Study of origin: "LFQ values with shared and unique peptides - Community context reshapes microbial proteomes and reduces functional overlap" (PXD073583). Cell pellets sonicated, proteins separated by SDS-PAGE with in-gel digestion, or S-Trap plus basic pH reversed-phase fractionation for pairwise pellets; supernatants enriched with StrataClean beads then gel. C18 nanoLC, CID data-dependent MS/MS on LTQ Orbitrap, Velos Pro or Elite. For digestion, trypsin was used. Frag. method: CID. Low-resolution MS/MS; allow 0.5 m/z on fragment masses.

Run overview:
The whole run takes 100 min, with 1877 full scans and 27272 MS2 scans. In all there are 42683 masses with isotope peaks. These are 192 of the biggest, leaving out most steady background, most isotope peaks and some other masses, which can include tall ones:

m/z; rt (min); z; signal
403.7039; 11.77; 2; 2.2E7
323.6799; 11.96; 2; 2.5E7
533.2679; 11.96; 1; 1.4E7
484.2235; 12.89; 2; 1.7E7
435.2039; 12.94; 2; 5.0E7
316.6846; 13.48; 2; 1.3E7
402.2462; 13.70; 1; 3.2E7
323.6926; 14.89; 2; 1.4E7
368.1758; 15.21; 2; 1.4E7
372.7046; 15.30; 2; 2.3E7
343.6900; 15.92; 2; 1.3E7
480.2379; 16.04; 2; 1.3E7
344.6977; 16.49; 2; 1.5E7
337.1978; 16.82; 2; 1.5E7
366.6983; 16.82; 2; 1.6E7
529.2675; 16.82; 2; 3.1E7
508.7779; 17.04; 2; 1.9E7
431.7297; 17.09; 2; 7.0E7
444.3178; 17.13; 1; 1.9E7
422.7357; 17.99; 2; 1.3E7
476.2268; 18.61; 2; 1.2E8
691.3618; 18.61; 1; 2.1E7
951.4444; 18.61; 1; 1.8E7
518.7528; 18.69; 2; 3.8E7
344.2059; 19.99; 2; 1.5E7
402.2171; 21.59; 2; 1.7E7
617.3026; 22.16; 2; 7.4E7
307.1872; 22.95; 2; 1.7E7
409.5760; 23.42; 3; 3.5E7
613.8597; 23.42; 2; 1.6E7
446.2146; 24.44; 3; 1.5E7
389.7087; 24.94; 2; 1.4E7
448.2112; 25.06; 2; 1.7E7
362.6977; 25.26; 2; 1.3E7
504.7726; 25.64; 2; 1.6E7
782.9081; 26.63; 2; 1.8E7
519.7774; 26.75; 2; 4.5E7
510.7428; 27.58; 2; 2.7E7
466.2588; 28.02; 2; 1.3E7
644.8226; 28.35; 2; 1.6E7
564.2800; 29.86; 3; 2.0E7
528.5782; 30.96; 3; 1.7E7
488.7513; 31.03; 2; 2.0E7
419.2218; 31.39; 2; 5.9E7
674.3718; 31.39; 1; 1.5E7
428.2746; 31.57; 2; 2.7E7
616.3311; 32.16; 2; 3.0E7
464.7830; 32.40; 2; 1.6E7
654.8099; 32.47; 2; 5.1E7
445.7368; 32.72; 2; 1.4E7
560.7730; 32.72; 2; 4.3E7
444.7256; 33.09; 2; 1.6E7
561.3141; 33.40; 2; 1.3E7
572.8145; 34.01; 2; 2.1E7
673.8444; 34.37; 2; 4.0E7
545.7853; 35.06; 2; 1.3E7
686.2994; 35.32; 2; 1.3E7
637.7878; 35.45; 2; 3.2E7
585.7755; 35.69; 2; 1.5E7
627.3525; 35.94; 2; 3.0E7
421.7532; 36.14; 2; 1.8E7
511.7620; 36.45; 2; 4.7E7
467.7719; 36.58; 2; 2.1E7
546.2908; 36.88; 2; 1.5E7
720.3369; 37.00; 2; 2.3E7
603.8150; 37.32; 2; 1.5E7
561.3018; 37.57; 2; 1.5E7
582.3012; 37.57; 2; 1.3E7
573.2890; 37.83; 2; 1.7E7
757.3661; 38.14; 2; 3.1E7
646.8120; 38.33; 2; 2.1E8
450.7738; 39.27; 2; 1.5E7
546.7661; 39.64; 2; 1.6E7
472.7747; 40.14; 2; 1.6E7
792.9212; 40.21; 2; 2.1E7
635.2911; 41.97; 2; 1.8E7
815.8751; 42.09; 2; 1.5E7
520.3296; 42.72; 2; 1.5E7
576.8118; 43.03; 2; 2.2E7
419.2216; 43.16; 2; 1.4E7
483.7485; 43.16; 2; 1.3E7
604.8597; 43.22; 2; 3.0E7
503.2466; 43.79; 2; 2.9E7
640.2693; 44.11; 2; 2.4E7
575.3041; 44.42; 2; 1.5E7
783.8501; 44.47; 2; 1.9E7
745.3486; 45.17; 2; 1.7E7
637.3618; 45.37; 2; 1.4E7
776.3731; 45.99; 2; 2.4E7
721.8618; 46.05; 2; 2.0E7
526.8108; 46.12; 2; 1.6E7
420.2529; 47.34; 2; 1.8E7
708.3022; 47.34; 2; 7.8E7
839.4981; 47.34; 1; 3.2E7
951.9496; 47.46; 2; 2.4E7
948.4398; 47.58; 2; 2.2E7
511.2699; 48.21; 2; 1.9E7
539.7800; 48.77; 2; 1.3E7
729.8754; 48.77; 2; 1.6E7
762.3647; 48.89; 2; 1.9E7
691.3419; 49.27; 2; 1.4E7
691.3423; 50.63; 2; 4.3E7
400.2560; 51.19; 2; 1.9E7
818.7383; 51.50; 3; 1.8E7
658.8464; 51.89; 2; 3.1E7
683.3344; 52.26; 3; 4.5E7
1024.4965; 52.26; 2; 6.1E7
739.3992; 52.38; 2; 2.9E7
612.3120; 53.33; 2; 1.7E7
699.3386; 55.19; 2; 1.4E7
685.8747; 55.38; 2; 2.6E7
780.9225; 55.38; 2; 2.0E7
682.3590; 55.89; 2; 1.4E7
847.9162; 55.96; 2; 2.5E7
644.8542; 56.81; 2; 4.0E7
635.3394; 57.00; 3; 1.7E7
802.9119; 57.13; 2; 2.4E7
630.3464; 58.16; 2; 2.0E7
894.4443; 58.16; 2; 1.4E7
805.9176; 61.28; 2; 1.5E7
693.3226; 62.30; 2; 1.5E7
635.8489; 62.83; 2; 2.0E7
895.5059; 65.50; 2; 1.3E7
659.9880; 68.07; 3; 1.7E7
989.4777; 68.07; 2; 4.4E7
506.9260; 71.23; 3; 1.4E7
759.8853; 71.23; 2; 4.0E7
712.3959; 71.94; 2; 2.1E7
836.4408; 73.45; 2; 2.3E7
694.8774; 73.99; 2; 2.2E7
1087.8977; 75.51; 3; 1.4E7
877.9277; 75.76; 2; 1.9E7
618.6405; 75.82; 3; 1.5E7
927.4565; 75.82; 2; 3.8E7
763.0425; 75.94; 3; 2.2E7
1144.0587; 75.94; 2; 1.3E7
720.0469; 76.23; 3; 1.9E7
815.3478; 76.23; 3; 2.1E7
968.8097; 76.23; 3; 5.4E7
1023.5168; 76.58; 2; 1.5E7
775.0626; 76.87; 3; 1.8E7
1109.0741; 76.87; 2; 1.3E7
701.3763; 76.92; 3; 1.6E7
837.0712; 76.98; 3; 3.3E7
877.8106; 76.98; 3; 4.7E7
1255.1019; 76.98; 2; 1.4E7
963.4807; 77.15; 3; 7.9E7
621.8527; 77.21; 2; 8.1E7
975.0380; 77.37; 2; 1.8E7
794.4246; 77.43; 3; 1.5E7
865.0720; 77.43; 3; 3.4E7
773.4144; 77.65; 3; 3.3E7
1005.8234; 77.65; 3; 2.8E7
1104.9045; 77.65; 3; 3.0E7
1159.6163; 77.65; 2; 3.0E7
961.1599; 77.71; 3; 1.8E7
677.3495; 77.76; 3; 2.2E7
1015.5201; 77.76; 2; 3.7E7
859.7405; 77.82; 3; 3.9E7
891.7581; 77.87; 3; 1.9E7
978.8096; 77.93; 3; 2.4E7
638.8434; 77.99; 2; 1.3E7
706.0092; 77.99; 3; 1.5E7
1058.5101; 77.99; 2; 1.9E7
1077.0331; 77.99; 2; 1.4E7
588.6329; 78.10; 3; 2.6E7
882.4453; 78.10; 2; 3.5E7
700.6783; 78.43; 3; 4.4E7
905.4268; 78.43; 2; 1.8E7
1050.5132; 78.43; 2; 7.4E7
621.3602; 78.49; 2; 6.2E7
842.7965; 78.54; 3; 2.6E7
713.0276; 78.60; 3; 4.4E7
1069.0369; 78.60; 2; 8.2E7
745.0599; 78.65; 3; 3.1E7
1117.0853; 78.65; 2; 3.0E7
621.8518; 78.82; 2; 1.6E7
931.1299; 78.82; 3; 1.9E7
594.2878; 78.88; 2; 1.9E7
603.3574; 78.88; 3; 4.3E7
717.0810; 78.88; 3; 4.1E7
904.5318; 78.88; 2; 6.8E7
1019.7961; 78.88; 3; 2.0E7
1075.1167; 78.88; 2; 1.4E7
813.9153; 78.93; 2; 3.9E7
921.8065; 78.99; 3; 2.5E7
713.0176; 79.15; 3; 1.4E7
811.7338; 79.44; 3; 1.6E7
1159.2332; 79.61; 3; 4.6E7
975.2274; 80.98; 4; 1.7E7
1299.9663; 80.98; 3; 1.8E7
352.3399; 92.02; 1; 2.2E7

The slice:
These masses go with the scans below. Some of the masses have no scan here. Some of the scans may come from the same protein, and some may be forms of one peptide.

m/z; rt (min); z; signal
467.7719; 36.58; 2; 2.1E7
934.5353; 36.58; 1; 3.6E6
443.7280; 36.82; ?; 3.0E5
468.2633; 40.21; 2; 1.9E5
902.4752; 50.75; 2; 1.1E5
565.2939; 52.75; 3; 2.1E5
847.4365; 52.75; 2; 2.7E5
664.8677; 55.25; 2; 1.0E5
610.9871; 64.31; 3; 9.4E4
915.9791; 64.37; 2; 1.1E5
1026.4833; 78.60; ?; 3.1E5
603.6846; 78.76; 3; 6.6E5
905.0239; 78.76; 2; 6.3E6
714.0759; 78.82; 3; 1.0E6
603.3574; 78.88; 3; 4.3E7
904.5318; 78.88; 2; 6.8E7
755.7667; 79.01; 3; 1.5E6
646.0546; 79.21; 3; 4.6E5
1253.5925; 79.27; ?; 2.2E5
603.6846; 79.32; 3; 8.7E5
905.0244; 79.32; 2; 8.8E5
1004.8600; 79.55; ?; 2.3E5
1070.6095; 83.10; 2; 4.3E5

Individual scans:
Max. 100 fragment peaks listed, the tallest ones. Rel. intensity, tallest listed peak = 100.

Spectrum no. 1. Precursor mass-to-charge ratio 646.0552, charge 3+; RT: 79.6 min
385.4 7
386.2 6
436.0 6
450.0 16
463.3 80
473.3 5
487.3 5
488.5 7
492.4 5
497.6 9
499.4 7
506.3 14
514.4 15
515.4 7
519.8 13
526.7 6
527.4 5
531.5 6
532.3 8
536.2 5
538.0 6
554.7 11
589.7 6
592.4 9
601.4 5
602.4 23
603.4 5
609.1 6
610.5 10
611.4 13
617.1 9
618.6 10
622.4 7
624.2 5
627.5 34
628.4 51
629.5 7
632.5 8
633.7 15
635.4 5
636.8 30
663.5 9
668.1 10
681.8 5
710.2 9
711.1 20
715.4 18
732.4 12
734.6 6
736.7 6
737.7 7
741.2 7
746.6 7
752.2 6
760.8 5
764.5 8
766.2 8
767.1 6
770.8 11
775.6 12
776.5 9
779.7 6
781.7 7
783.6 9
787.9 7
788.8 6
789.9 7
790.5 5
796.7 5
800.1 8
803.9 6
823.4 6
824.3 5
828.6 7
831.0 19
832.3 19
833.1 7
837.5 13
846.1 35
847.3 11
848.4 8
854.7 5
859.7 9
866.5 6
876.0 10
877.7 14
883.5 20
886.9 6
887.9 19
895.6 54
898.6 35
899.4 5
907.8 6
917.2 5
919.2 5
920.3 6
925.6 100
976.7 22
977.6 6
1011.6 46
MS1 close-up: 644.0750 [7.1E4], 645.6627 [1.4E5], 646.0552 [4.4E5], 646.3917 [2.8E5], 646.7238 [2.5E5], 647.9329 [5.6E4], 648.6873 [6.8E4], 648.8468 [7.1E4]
Ions assigned:
473.3: y4
602.4: y5 +E
715.4: y6 +L
828.6: y7 +L
925.6: y8 +P
463.3: y8(2+)
519.8: y9(2+) +L
898.6: b8
450.0: b8(2+)
1011.6: b9 +L
506.3: b9(2+)
611.4: b11(2+) +PL
668.1: b12(2+) +L
732.4: b13(2+) +E
846.1: b15(2+) +QV
895.6: b16(2+) +V
603.4: y5 M+1
899.4: b8 M+1
Interpretation: KISNINDILPLLEQVVK
Confidence in the match: 99%
From: Chaperonin GroEL (groEL, A0A1M5YVS5, Butyrivibrio fibrisolvens)

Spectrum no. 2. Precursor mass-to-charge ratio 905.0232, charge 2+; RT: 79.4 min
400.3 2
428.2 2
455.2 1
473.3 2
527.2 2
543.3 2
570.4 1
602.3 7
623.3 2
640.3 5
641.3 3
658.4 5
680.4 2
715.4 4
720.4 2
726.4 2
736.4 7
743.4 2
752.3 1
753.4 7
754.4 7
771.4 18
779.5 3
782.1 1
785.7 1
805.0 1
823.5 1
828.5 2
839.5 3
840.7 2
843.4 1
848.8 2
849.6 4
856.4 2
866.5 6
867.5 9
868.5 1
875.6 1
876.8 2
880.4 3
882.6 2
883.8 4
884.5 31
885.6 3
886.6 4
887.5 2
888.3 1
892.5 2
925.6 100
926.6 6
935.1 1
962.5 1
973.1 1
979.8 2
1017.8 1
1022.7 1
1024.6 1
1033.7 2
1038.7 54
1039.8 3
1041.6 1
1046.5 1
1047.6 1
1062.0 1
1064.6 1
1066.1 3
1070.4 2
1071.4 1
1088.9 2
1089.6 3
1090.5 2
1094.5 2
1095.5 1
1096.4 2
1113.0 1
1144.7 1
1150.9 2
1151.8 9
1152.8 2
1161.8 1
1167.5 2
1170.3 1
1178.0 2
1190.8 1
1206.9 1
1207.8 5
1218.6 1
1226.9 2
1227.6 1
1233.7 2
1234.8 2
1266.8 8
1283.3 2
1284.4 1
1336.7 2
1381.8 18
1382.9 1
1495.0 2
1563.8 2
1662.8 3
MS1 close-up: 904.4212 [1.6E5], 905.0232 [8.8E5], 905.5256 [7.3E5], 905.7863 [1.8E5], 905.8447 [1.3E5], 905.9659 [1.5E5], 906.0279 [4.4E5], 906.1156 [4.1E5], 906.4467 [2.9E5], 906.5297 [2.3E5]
Compared with scan 1, this peptide measures about 127.11 Da lighter. Shared peaks include scan 1's y5, y6 and y8. Shifted by that mass: that scan's b8 to 771.4 (b7 here), b9 to 884.5 (b8 here).
Ions assigned:
602.3: y5
715.4: y6 +L
925.6: y8 +PL
1038.7: y9 +L
1151.8: y10 +I
1266.8: y11 +D
1381.8: y12 +N[Deamidated]
1495.0: y13 +I
543.3: b5
658.4: b6 +D
771.4: b7 +I
884.5: b8 +L
1094.5: b10 +PL
1207.8: b11 +L
1662.8: b15
839.5: y15-H2O(2+)
640.3: b6-H2O
753.4: b7-H2O
754.4: b7-NH3
866.5: b8-H2O
867.5: b8-NH3
400.3: a4
856.4: a8
868.5: b8-NH3 M+1
885.6: b8 M+1
926.6: y8 M+1
1039.8: y9 M+1
1095.5: b10 M+1
1152.8: y10 M+1
1382.9: y12 M+1
Interpretation: ISNIN[Deamidated]DILPLLEQVVK
Confidence in the match: 99%
From: Chaperonin GroEL (groEL, A0A1M5YVS5, Butyrivibrio fibrisolvens)

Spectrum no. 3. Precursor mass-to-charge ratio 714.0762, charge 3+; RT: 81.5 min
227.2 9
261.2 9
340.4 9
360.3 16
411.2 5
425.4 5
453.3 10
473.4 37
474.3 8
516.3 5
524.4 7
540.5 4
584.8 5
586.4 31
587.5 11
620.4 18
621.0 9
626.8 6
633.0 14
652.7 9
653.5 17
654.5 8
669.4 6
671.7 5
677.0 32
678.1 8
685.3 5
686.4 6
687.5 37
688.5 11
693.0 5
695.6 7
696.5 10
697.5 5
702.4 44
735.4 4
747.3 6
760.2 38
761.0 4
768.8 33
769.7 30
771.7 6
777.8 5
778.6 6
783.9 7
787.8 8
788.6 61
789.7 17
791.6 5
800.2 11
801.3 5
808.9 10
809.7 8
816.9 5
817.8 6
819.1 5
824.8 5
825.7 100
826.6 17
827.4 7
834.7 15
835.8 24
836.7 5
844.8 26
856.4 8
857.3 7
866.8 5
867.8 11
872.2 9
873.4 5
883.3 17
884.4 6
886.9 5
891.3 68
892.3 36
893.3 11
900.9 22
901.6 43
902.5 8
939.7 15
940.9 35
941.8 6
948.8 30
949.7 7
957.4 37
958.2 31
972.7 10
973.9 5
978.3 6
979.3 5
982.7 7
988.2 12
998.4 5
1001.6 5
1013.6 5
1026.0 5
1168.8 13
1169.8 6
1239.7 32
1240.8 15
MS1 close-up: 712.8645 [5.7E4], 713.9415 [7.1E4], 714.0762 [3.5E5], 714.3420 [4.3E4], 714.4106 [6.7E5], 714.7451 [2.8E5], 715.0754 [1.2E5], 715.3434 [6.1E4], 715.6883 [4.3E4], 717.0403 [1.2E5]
Ions assigned:
261.2: y2 +NK
360.3: y3 +V
473.4: y4 +I
586.4: y5 +L
687.5: y6 +T
788.6: y7 +T
901.6: y8 +L
972.7: y9 +A
808.9: y15(2+)
844.8: y16(2+) +A
900.9: y17(2+) +I
957.4: y18(2+) +I
227.2: b2 +LL
340.4: b3 +I
453.3: b4 +I
524.4: b5 +A
653.5: b6 +E
982.7: b9 +DVD
1168.8: b11 +GE
1239.7: b12 +A
620.4: b12(2+)
677.0: b13(2+) +L
834.7: b16(2+) +TTL
891.3: b17(2+) +I
940.9: b18(2+) +V
800.2: y15-H2O(2+)
948.8: y18-H2O(2+)
825.7: b16-H2O(2+)
474.3: y4 M+1
587.5: y5 M+1
654.5: b6 M+1
688.5: y6 M+1
789.7: y7 M+1
902.5: y8 M+1
1169.8: b11 M+1
1240.8: b12 M+1
Interpretation: LLIIAEDVDGEALTTLIVNK
Confidence in the match: 99%
From: Chaperonin GroEL (groEL, A0A1M5YVS5, Butyrivibrio fibrisolvens)

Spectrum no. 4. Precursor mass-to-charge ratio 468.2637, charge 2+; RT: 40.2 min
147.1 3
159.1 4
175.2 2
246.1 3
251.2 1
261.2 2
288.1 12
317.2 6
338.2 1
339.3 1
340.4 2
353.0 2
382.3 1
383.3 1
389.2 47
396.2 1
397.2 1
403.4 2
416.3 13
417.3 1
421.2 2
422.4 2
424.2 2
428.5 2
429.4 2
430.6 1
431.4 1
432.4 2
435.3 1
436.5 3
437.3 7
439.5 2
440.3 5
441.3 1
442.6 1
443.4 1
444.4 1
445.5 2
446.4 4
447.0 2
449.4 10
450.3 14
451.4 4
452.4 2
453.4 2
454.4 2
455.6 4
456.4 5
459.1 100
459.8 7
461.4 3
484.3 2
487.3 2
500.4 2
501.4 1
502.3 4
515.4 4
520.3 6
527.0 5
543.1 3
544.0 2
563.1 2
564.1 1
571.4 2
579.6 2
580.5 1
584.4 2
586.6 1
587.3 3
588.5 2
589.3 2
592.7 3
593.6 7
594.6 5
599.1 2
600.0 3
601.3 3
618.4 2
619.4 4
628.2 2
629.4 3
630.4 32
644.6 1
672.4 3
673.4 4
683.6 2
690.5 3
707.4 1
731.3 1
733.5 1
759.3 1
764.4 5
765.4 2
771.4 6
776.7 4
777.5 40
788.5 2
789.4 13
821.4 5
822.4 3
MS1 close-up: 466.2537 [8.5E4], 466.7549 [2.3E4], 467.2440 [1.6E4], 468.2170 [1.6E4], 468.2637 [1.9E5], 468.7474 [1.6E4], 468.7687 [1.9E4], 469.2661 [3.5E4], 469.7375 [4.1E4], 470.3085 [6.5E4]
Ions assigned:
147.1: y1 +K
246.1: y2 +V
317.2: y3 +A
416.3: y4 +V
515.4: y5 +V
630.4: y6 +N[Deamidated]
777.5: y7 +F
389.2: y7(2+)
159.1: b2 +GT
520.3: b5 +FN[Deamidated]V
619.4: b6 +V
690.5: b7 +A
789.4: b8 +V
288.1: b3-H2O
502.3: b5-H2O
601.3: b6-H2O
672.4: b7-H2O
673.4: b7-NH3
771.4: b8-H2O
459.1: p-H2O(2+)
417.3: y4 M+1
Interpretation: GTFN[Deamidated]VVAVK
Confidence in the match: 99%
From: Chaperonin GroEL (groEL, A0A1M5YVS5, Butyrivibrio fibrisolvens)

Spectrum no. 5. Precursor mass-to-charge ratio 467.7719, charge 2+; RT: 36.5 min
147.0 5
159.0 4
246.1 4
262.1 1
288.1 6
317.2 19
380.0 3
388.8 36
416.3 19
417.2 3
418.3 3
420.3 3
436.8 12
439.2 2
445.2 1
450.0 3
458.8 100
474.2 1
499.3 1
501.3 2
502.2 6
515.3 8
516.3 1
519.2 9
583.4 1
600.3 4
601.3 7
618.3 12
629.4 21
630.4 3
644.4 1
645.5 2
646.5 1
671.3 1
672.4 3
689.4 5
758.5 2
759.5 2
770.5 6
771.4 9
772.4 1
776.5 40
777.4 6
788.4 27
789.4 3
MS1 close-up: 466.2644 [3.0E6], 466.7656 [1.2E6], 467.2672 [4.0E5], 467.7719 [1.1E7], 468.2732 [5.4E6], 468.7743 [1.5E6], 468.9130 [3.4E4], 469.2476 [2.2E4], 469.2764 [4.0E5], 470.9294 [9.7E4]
Against scan 4, this peptide measures about 0.98 Da lighter. Recurring here: scan 4's b2, y1, y2, y3, y4, y5 and y7(2+).
Ions assigned:
147.0: y1 +K
246.1: y2 +V
317.2: y3 +A
416.3: y4 +V
515.3: y5 +V
629.4: y6 +N
776.5: y7 +F
388.8: y7(2+)
159.0: b2 +GT
420.3: b4 +FN
519.2: b5 +V
618.3: b6 +V
689.4: b7 +A
788.4: b8 +V
758.5: y7-H2O
288.1: b3-H2O
502.2: b5-NH3
600.3: b6-H2O
601.3: b6-NH3
671.3: b7-H2O
672.4: b7-NH3
770.5: b8-H2O
771.4: b8-NH3
458.8: p-H2O(2+)
417.2: y4 M+1
516.3: y5 M+1
630.4: y6 M+1
772.4: b8-NH3 M+1
777.4: y7 M+1
789.4: b8 M+1
Interpretation: GTFNVVAVK
Confidence in the match: 99%
From: Chaperonin GroEL (groEL, A0A1M5YVS5, Butyrivibrio fibrisolvens)

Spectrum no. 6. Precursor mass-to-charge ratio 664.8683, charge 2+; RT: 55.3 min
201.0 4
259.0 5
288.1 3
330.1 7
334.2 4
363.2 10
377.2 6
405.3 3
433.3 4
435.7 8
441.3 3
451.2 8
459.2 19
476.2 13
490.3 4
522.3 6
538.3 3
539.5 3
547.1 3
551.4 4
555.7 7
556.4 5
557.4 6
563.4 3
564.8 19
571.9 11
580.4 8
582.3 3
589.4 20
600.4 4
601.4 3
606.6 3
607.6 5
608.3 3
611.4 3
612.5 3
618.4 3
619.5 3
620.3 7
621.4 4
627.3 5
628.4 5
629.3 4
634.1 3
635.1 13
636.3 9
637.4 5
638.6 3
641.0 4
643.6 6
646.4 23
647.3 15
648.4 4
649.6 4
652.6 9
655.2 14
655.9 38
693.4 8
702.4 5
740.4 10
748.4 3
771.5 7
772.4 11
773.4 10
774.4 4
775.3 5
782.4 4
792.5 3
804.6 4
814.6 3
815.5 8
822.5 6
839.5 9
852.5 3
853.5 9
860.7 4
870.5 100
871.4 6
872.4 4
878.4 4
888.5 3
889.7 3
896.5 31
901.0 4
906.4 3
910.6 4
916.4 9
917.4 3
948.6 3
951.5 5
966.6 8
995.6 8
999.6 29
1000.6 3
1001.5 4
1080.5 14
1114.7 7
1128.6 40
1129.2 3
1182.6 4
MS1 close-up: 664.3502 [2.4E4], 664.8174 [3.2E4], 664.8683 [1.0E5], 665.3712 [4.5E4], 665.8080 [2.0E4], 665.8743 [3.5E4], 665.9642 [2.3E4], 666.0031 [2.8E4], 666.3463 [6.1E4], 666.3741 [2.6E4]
Ions assigned:
363.2: y3 +TDK
476.2: y4 +I
589.4: y5 +L
702.4: y6 +I
870.5: y8 +PA
999.6: y9 +E
1128.6: y10 +E
564.8: y10(2+)
201.0: b2 +SL
330.1: b3 +E
459.2: b4 +E
627.3: b6 +PA
740.4: b7 +I
853.5: b8 +L
966.6: b9 +I
1182.6: b11 +TD
852.5: y8-H2O
441.3: b4-H2O
948.6: b9-H2O
655.9: p-H2O(2+)
871.4: y8 M+1
1000.6: y9 M+1
Interpretation: SLEEPAILITDK
Confidence in the match: 99%
From: Chaperonin GroEL (groEL, A0A1M5YVS5, Butyrivibrio fibrisolvens)

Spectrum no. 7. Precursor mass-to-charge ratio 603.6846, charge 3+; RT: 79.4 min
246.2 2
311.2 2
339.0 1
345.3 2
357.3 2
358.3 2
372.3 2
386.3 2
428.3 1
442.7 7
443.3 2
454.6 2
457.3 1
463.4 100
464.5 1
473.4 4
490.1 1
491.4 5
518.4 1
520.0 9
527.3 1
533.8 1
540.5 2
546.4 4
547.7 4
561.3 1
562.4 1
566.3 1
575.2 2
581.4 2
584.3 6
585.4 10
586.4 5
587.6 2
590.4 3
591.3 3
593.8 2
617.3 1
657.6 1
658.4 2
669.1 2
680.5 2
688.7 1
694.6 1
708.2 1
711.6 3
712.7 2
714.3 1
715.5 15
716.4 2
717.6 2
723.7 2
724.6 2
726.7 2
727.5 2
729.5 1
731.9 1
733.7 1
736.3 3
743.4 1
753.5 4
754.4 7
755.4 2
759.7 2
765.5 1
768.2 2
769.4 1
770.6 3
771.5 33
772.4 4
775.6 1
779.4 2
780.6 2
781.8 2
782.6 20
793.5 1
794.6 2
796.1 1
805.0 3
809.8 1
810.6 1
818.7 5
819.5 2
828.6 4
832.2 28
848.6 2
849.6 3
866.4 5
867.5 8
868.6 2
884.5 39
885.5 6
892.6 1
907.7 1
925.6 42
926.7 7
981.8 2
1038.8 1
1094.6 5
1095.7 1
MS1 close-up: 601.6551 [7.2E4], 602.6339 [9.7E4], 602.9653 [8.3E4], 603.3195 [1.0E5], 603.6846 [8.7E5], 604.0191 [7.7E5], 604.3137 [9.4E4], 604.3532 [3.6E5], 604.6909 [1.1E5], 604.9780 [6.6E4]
The same neutral mass as scan 2, at another charge and at about the same time. Recurring here: scan 2's b7, b8, b10, y6 and y8.
Ions assigned:
473.4: y4
715.5: y6 +LE
828.6: y7 +L
925.6: y8 +P
463.4: y8(2+)
520.0: y9(2+) +L
805.0: y14(2+)
771.5: b7
884.5: b8 +L
442.7: b8(2+)
491.4: b9(2+) +P
1094.6: b10 +L
782.6: b14(2+)
832.2: b15(2+) +V
585.4: y5-NH3
753.5: b7-H2O
754.4: b7-NH3
867.5: b8-NH3
586.4: y5-NH3 M+1
716.4: y6 M+1
755.4: b7-NH3 M+1
772.4: b7 M+1
868.6: b8-NH3 M+1
885.5: b8 M+1
926.7: y8 M+1
1095.7: b10 M+1
Interpretation: ISNIN[Deamidated]DILPLLEQVVK
Confidence in the match: 75%
Alternative assignments: ISN[Deamidated]INDILPLLEQVVK (20%)
Positional isomers that this scan does not fully resolve.
From: Chaperonin GroEL (groEL, A0A1M5YVS5, Butyrivibrio fibrisolvens)

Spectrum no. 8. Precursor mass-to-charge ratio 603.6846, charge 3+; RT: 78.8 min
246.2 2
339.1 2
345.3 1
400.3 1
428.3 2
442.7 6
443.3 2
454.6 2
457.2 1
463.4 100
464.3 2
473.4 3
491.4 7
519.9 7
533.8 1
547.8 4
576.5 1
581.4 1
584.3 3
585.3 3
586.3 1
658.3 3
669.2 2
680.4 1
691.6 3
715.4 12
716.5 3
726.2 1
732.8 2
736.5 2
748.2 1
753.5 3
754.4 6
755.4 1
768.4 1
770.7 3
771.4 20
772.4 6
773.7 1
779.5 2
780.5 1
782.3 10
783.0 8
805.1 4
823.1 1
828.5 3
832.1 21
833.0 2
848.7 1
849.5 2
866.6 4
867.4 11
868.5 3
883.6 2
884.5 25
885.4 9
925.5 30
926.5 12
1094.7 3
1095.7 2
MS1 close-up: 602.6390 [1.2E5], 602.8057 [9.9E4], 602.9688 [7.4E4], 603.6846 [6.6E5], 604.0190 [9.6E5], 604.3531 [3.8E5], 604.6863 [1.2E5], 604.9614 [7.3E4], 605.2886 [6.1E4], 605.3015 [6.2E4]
Same neutral mass as scan 2, at another charge. The peaks in common include that scan's b6, b7, b8, b10, y6 and y8.
Ions assigned:
473.4: y4
715.4: y6 +LE
828.5: y7 +L
925.5: y8 +P
463.4: y8(2+)
519.9: y9(2+) +L
691.6: y12(2+) +N[Deamidated]DI
805.1: y14(2+) +NI
428.3: b4
658.3: b6 +N[Deamidated]D
771.4: b7 +I
884.5: b8 +L
442.7: b8(2+)
491.4: b9(2+) +P
1094.7: b10 +L
547.8: b10(2+)
782.3: b14(2+)
832.1: b15(2+) +V
584.3: y5-H2O
753.5: b7-H2O
754.4: b7-NH3
866.6: b8-H2O
867.4: b8-NH3
716.5: y6 M+1
755.4: b7-NH3 M+1
772.4: b7 M+1
868.5: b8-NH3 M+1
885.4: b8 M+1
926.5: y8 M+1
1095.7: b10 M+1
Interpretation: ISNIN[Deamidated]DILPLLEQVVK
Confidence in the match: 90%
Alternative assignments: ISN[Deamidated]INDILPLLEQVVK (5%)
Positional isomers that this scan does not fully resolve.
From: Chaperonin GroEL (groEL, A0A1M5YVS5, Butyrivibrio fibrisolvens)

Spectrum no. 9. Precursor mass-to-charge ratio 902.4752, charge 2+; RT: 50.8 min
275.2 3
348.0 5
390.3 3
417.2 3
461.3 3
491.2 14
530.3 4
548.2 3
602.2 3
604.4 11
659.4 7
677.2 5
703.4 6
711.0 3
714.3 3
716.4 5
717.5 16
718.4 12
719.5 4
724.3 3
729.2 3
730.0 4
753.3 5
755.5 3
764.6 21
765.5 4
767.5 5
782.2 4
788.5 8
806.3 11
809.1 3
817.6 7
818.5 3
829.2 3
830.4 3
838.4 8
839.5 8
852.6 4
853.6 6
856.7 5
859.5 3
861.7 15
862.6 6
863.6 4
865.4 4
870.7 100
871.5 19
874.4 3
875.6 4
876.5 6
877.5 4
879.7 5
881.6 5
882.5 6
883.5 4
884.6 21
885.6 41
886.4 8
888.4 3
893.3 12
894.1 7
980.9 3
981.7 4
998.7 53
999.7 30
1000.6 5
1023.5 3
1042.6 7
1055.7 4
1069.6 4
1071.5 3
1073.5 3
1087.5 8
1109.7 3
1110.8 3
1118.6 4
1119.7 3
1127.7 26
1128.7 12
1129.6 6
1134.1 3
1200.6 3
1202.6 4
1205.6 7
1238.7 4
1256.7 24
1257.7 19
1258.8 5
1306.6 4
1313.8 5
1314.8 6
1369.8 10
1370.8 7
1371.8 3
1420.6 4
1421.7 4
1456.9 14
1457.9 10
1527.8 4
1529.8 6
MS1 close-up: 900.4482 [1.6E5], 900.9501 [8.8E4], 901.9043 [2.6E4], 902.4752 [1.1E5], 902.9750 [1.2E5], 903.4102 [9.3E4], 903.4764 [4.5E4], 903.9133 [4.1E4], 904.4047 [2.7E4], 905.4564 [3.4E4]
Ions assigned:
275.2: y2 +KK
390.3: y3 +D
491.2: y4 +T
604.4: y5 +I
717.5: y6 +L
998.7: y9 +PAI
1127.7: y10 +E
1256.7: y11 +E
1369.8: y12 +L
1456.9: y13 +S
1527.8: y14 +A
764.6: y14(2+)
548.2: b5
677.2: b6 +E
806.3: b7 +E
1087.5: b10 +PAI
1200.6: b11 +L
1313.8: b12 +I
1529.8: b14 +TD
884.6: y8-NH3
981.7: y9-NH3
1109.7: y10-H2O
1110.8: y10-NH3
1238.7: y11-H2O
417.2: b4-H2O
530.3: b5-H2O
1069.6: b10-H2O
893.3: p-H2O(2+)
999.7: y9 M+1
1128.7: y10 M+1
1257.7: y11 M+1
1370.8: y12 M+1
1457.9: y13 M+1
Interpretation: M[Oxidation]EASLEEPAILITDKK
Confidence in the match: 99%
From: Chaperonin GroEL (groEL, A0A1M5YVS5, Butyrivibrio fibrisolvens)

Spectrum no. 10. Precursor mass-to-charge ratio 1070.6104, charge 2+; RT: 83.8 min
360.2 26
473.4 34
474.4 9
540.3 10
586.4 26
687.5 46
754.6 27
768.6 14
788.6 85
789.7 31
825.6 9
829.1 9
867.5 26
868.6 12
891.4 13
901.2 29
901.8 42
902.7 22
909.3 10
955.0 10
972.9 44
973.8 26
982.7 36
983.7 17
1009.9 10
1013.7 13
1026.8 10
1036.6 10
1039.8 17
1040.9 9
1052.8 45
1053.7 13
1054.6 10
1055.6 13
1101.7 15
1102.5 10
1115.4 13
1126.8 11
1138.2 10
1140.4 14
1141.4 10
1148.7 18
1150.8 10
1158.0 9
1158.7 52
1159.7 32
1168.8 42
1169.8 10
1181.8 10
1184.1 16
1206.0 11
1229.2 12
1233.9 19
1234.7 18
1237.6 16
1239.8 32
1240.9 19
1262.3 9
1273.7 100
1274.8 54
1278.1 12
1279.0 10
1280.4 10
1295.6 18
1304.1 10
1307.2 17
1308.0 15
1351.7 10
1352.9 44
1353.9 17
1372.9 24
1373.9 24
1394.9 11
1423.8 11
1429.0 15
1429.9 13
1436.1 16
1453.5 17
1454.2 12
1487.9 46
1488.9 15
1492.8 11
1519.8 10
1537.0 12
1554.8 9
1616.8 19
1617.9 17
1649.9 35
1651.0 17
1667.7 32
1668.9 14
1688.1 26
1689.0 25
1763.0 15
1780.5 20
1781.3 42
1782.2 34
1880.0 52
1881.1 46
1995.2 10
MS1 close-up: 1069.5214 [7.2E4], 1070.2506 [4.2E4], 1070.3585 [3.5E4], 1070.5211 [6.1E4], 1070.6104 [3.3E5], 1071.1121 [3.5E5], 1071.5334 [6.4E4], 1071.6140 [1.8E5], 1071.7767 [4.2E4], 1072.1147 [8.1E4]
Same neutral mass as scan 3, at another charge, but 2 min later. Shared peaks include that scan's y3, y4, y5, y6, y7, y8, y9 and y17(2+).
Ions assigned:
360.2: y3 +VNK
473.4: y4 +I
586.4: y5 +L
687.5: y6 +T
788.6: y7 +T
901.8: y8 +L
972.9: y9 +A
1101.7: y10 +E
1158.7: y11 +G
1273.7: y12 +D
1372.9: y13 +V
1487.9: y14 +D
1616.8: y15 +E
1688.1: y16 +A
901.2: y17(2+) +I
768.6: b7
867.5: b8 +V
982.7: b9 +D
1039.8: b10 +G
1168.8: b11 +E
1239.8: b12 +A
1352.9: b13 +L
1554.8: b15 +TT
1781.3: b17 +LI
1880.0: b18 +V
1150.8: b11-H2O
1537.0: b15-H2O
1649.9: b16-H2O
1763.0: b17-H2O
474.4: y4 M+1
789.7: y7 M+1
868.6: b8 M+1
902.7: y8 M+1
973.8: y9 M+1
983.7: b9 M+1
1040.9: b10 M+1
1159.7: y11 M+1
1169.8: b11 M+1
1240.9: b12 M+1
1274.8: y12 M+1
1353.9: b13 M+1
1373.9: y13 M+1
1488.9: y14 M+1
1617.9: y15 M+1
1651.0: b16-H2O M+1
1689.0: y16 M+1
1782.2: b17 M+1
1881.1: b18 M+1
Interpretation: LLIIAEDVDGEALTTLIVNK
Confidence in the match: 99%
From: Chaperonin GroEL (groEL, A0A1M5YVS5, Butyrivibrio fibrisolvens)

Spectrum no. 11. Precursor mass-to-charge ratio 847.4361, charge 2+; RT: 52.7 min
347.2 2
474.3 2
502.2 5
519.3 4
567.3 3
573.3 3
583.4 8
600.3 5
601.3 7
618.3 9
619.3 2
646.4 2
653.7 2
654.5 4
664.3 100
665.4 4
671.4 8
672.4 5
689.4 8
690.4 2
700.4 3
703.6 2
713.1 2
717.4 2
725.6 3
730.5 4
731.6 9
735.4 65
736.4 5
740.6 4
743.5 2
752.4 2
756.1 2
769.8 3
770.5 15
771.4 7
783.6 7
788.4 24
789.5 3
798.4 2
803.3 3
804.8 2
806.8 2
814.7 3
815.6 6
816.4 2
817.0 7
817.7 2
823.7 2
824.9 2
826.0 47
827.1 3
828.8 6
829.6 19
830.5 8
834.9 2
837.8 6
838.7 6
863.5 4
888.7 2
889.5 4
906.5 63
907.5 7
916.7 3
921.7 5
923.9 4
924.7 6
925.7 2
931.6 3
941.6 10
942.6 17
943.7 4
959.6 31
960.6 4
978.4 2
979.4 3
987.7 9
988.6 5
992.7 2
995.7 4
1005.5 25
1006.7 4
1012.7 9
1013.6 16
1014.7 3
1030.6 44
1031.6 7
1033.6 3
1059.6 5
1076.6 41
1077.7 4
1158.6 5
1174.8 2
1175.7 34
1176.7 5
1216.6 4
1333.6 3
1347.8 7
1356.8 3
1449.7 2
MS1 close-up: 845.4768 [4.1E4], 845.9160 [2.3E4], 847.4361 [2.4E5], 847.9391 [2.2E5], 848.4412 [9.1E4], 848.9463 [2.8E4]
Against scan 5, the neutral mass is about 759.33 Da heavier. Shared peaks include scan 5's b5, b6, b7 and b8. Moved by the same mass: scan 5's y1 to 906.5 (y8 here), y2 to 1005.5 (y9 here), y3 to 1076.6 (y10 here), y4 to 1175.7 (y11 here).
Ions assigned:
347.2: y3 +GDR
567.3: y5 +GY
664.3: y6 +P
735.4: y7 +A
906.5: y8 +K[Carbamyl]
1005.5: y9 +V
1076.6: y10 +A
1175.7: y11 +V
519.3: b5
618.3: b6 +V
689.4: b7 +A
788.4: b8 +V
959.6: b9 +K[Carbamyl]
1030.6: b10 +A
1347.8: b13 +PGY
646.4: y6-H2O
717.4: y7-H2O
889.5: y8-NH3
1059.6: y10-NH3
1158.6: y11-NH3
502.2: b5-NH3
600.3: b6-H2O
601.3: b6-NH3
671.4: b7-H2O
770.5: b8-H2O
941.6: b9-H2O
942.6: b9-NH3
1012.7: b10-H2O
1013.6: b10-NH3
619.3: b6 M+1
665.4: y6 M+1
690.4: b7 M+1
736.4: y7 M+1
789.5: b8 M+1
907.5: y8 M+1
943.7: b9-NH3 M+1
960.6: b9 M+1
1006.7: y9 M+1
1014.7: b10-NH3 M+1
1031.6: b10 M+1
1077.7: y10 M+1
1176.7: y11 M+1
Interpretation: GTFNVVAVK[Carbamyl]APGYGDR
Confidence in the match: 90%
From: Chaperonin GroEL (groEL, A0A1M5YVS5, Butyrivibrio fibrisolvens)

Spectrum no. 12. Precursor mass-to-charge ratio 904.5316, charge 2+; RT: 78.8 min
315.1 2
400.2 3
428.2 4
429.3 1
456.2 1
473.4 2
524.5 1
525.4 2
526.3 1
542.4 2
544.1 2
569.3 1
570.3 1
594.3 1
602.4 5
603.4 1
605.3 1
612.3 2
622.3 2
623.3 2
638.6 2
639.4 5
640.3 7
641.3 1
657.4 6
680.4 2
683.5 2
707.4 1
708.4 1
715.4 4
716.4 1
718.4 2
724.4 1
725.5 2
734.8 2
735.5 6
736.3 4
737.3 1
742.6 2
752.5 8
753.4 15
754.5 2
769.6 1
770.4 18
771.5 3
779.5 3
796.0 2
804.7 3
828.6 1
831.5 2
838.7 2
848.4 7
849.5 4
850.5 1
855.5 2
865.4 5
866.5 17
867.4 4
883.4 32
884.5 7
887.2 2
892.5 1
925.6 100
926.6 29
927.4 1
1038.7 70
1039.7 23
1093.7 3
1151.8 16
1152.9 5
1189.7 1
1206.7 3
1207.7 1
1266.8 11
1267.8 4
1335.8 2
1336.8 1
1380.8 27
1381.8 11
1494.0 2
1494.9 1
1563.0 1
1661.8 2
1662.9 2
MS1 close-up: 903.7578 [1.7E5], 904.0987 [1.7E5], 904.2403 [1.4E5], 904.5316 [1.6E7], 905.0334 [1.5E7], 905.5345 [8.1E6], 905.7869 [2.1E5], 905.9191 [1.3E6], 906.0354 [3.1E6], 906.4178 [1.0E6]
Relative to scan 2, this peptide measures about 0.98 Da lighter. Recurring here: that scan's y5, y6, y8, y9, y10 and y11.
Ions assigned:
602.4: y5
715.4: y6 +L
925.6: y8 +PL
1038.7: y9 +L
1151.8: y10 +I
1266.8: y11 +D
1380.8: y12 +N
804.7: y14(2+) +NI
315.1: b3 +ISN
428.2: b4 +I
657.4: b6 +ND
770.4: b7 +I
883.4: b8 +L
1093.7: b10 +PL
1206.7: b11 +L
1335.8: b12 +E
639.4: b6-H2O
640.3: b6-NH3
752.5: b7-H2O
753.4: b7-NH3
865.4: b8-H2O
866.5: b8-NH3
400.2: a4
429.3: b4 M+1
603.4: y5 M+1
641.3: b6-NH3 M+1
716.4: y6 M+1
754.5: b7-NH3 M+1
771.5: b7 M+1
867.4: b8-NH3 M+1
884.5: b8 M+1
926.6: y8 M+1
1039.7: y9 M+1
1152.9: y10 M+1
1207.7: b11 M+1
1267.8: y11 M+1
1336.8: b12 M+1
1381.8: y12 M+1
Interpretation: ISNINDILPLLEQVVK
Confidence in the match: 99%
From: Chaperonin GroEL (groEL, A0A1M5YVS5, Butyrivibrio fibrisolvens)

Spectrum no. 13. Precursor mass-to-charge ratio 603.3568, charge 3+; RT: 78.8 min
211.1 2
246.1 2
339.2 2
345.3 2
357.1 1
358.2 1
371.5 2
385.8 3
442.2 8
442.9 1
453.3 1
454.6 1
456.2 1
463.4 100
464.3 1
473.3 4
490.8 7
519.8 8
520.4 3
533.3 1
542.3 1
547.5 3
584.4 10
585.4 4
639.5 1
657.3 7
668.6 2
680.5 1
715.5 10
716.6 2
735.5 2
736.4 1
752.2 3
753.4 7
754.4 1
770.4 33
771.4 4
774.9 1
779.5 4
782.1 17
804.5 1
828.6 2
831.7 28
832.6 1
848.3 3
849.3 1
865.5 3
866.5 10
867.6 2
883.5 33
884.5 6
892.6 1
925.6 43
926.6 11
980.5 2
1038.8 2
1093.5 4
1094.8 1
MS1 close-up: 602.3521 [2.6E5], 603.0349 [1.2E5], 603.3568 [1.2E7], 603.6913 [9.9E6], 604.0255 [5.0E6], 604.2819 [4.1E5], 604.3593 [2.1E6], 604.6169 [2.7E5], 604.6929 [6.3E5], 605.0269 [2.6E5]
Same neutral mass as scan 12, at another charge and at about the same time. Recurring here: scan 12's b6, b7, b8, b10, y6 and y8.
Ions assigned:
473.3: y4
715.5: y6 +LE
925.6: y8 +PL
463.4: y8(2+)
519.8: y9(2+) +L
657.3: b6
770.4: b7 +I
883.5: b8 +L
442.2: b8(2+)
490.8: b9(2+) +P
1093.5: b10 +L
547.5: b10(2+)
782.1: b14(2+)
831.7: b15(2+) +V
584.4: y5-H2O
753.4: b7-NH3
865.5: b8-H2O
866.5: b8-NH3
716.6: y6 M+1
754.4: b7-NH3 M+1
771.4: b7 M+1
867.6: b8-NH3 M+1
884.5: b8 M+1
926.6: y8 M+1
Interpretation: ISNINDILPLLEQVVK
Confidence in the match: 99%
From: Chaperonin GroEL (groEL, A0A1M5YVS5, Butyrivibrio fibrisolvens)

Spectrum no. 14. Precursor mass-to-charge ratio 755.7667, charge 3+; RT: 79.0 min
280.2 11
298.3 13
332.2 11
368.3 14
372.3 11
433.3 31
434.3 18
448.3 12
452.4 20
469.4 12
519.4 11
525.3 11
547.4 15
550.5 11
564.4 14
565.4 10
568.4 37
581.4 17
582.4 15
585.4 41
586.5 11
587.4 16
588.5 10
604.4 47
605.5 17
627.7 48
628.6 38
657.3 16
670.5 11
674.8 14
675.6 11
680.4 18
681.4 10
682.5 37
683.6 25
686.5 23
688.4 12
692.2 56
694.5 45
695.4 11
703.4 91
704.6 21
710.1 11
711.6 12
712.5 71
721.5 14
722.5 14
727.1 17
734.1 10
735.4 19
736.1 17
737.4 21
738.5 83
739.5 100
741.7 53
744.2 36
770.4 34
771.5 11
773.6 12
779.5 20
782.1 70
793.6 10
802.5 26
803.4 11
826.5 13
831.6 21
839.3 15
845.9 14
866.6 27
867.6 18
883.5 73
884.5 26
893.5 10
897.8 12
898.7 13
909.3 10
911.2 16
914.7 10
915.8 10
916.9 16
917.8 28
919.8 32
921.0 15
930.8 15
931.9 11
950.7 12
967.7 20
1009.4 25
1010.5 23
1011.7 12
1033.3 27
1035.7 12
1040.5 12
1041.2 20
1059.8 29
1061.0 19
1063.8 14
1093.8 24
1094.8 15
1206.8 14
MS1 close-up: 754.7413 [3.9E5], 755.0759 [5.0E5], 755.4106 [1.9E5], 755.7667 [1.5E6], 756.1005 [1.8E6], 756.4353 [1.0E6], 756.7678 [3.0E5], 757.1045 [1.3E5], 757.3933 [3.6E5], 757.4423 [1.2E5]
Relative to scan 12, this peptide measures about 457.23 Da heavier. The peaks in common include that scan's b6, b7, b8 and b11. Moved by the same mass, divided by the ion's charge: scan 12's y14(2+) to 1033.3 (y18(2+) here).
Ions assigned:
332.2: y3 +GQK
433.3: y4 +T
604.4: y5 +K[Carbamyl]
703.4: y6 +V
802.5: y7 +V
692.2: y12(2+)
919.8: y16(2+)
1033.3: y18(2+) +NI
657.3: b6
770.4: b7 +I
883.5: b8 +L
547.4: b10(2+) +PL
1206.8: b11 +L
782.1: b14(2+) +EQV
831.6: b15(2+) +V
605.5: y5 M+1
704.6: y6 M+1
771.5: b7 M+1
803.4: y7 M+1
884.5: b8 M+1
Interpretation: ISNINDILPLLEQVVK[Carbamyl]TGQK
Confidence in the match: 90%
From: Chaperonin GroEL (groEL, A0A1M5YVS5, Butyrivibrio fibrisolvens)

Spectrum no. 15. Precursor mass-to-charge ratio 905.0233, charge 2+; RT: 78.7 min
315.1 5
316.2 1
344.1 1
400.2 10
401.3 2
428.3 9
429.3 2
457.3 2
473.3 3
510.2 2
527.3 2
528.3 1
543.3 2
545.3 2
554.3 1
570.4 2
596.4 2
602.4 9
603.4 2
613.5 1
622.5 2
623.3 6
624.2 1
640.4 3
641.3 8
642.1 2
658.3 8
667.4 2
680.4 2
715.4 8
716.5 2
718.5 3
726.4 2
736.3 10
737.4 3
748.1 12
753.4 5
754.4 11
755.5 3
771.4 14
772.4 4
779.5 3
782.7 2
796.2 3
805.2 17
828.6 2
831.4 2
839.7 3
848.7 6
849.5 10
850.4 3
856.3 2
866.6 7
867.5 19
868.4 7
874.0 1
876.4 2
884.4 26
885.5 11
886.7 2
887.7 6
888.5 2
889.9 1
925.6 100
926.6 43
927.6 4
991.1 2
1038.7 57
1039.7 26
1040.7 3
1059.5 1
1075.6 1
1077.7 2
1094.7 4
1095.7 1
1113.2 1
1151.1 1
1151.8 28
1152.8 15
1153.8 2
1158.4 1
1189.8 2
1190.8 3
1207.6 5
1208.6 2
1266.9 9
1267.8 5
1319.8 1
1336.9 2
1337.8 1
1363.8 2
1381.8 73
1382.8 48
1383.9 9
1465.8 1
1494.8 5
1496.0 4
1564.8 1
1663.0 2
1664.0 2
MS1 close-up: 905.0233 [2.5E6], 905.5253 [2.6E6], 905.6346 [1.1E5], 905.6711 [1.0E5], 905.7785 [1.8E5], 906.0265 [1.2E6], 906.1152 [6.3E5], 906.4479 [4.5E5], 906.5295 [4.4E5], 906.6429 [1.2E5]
The same neutral mass as scan 8, at another charge and at about the same time. Shared peaks include scan 8's b7, b8, b10, y4, y6, y7, y8 and y14(2+).
Ions assigned:
473.3: y4
602.4: y5 +E
715.4: y6 +L
828.6: y7 +L
925.6: y8 +P
1038.7: y9 +L
1151.8: y10 +I
1266.9: y11 +D
1381.8: y12 +N[Deamidated]
1494.8: y13 +I
748.1: y13(2+)
805.2: y14(2+) +N
848.7: y15(2+) +S
315.1: b3 +ISN
428.3: b4 +I
543.3: b5 +N[Deamidated]
658.3: b6 +D
771.4: b7 +I
884.4: b8 +L
1094.7: b10 +PL
1207.6: b11 +L
1663.0: b15
1363.8: y12-H2O
640.4: b6-H2O
641.3: b6-NH3
753.4: b7-H2O
754.4: b7-NH3
866.6: b8-H2O
867.5: b8-NH3
1190.8: b11-NH3
400.2: a4
429.3: b4 M+1
603.4: y5 M+1
642.1: b6-NH3 M+1
716.5: y6 M+1
755.5: b7-NH3 M+1
772.4: b7 M+1
868.4: b8-NH3 M+1
885.5: b8 M+1
926.6: y8 M+1
1039.7: y9 M+1
1095.7: b10 M+1
1152.8: y10 M+1
1208.6: b11 M+1
1267.8: y11 M+1
1382.8: y12 M+1
1496.0: y13 M+1
1664.0: b15 M+1
Interpretation: ISNIN[Deamidated]DILPLLEQVVK
Confidence in the match: 98%
From: Chaperonin GroEL (groEL, A0A1M5YVS5, Butyrivibrio fibrisolvens)

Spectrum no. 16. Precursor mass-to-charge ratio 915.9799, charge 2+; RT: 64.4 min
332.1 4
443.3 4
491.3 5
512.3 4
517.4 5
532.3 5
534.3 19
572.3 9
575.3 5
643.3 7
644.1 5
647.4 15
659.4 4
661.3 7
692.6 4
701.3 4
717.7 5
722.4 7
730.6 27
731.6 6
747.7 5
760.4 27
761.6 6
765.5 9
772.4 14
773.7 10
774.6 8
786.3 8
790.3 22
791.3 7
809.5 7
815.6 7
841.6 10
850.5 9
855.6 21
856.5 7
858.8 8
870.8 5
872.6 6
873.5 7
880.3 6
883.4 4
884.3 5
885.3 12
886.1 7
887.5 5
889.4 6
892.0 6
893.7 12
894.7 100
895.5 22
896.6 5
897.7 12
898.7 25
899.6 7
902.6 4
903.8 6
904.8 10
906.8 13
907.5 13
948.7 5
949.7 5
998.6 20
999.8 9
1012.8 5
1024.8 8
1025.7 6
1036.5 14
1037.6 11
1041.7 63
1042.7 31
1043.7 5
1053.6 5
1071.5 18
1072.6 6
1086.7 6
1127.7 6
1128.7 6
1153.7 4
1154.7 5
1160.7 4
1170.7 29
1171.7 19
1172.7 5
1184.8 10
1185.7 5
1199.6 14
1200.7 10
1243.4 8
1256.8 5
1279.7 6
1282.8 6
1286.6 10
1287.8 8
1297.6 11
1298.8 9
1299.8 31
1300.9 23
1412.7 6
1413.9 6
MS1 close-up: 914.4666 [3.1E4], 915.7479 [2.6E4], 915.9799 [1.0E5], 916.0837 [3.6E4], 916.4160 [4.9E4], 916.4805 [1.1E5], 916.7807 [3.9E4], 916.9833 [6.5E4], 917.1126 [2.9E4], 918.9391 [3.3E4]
Ions assigned:
534.3: y4
647.4: y5 +I
760.4: y6 +L
873.5: y7 +I
1041.7: y9 +PA
1170.7: y10 +E
1299.8: y11 +E
850.5: y15(2+)
332.1: b3 +MEA
532.3: b5 +SL
661.3: b6 +E
790.3: b7 +E
887.5: b8 +P
1071.5: b10 +AI
1297.6: b12 +LI
517.4: y4-NH3
855.6: y7-H2O
1153.7: y10-NH3
841.6: y15-H2O(2+)
643.3: b6-H2O
772.4: b7-H2O
1279.7: b12-H2O
761.6: y6 M+1
791.3: b7 M+1
1042.7: y9 M+1
1072.6: b10 M+1
1171.7: y10 M+1
1298.8: b12 M+1
1300.9: y11 M+1
Interpretation: MEASLEEPAILITDK[Carbamyl]K
Confidence in the match: 90%
From: Chaperonin GroEL (groEL, A0A1M5YVS5, Butyrivibrio fibrisolvens)

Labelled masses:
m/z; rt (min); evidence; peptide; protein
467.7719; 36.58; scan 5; GTFNVVAVK; groEL
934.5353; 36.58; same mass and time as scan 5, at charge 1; GTFNVVAVK; groEL
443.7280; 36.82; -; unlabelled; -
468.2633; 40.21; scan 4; GTFN[Deamidated]VVAVK; groEL
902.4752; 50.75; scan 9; M[Oxidation]EASLEEPAILITDKK; groEL
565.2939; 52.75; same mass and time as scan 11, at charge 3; GTFNVVAVK[Carbamyl]APGYGDR; groEL
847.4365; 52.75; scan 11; GTFNVVAVK[Carbamyl]APGYGDR; groEL
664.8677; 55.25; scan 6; SLEEPAILITDK; groEL
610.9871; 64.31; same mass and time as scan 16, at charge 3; MEASLEEPAILITDK[Carbamyl]K; groEL
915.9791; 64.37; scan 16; MEASLEEPAILITDK[Carbamyl]K; groEL
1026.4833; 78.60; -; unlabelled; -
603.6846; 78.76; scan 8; ISNIN[Deamidated]DILPLLEQVVK (site uncertain); groEL
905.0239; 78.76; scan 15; ISNIN[Deamidated]DILPLLEQVVK; groEL
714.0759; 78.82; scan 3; LLIIAEDVDGEALTTLIVNK; groEL
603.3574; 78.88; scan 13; ISNINDILPLLEQVVK; groEL
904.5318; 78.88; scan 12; ISNINDILPLLEQVVK; groEL
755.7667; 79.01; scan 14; ISNINDILPLLEQVVK[Carbamyl]TGQK; groEL
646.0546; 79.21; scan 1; KISNINDILPLLEQVVK; groEL
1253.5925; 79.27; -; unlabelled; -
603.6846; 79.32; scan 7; ISNIN[Deamidated]DILPLLEQVVK (site uncertain); groEL
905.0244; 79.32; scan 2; ISNIN[Deamidated]DILPLLEQVVK; groEL
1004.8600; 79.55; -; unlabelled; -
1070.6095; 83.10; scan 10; LLIIAEDVDGEALTTLIVNK; groEL

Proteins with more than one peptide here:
- Scans 1, 2, 3, 4, 5, 6, 7, 8, 9, 10, 11, 12, 13, 14, 15 and 16: 8 peptides of Chaperonin GroEL (groEL, A0A1M5YVS5, Butyrivibrio fibrisolvens). These scans cover residues 209-264 and 267-282 of its 538 residues.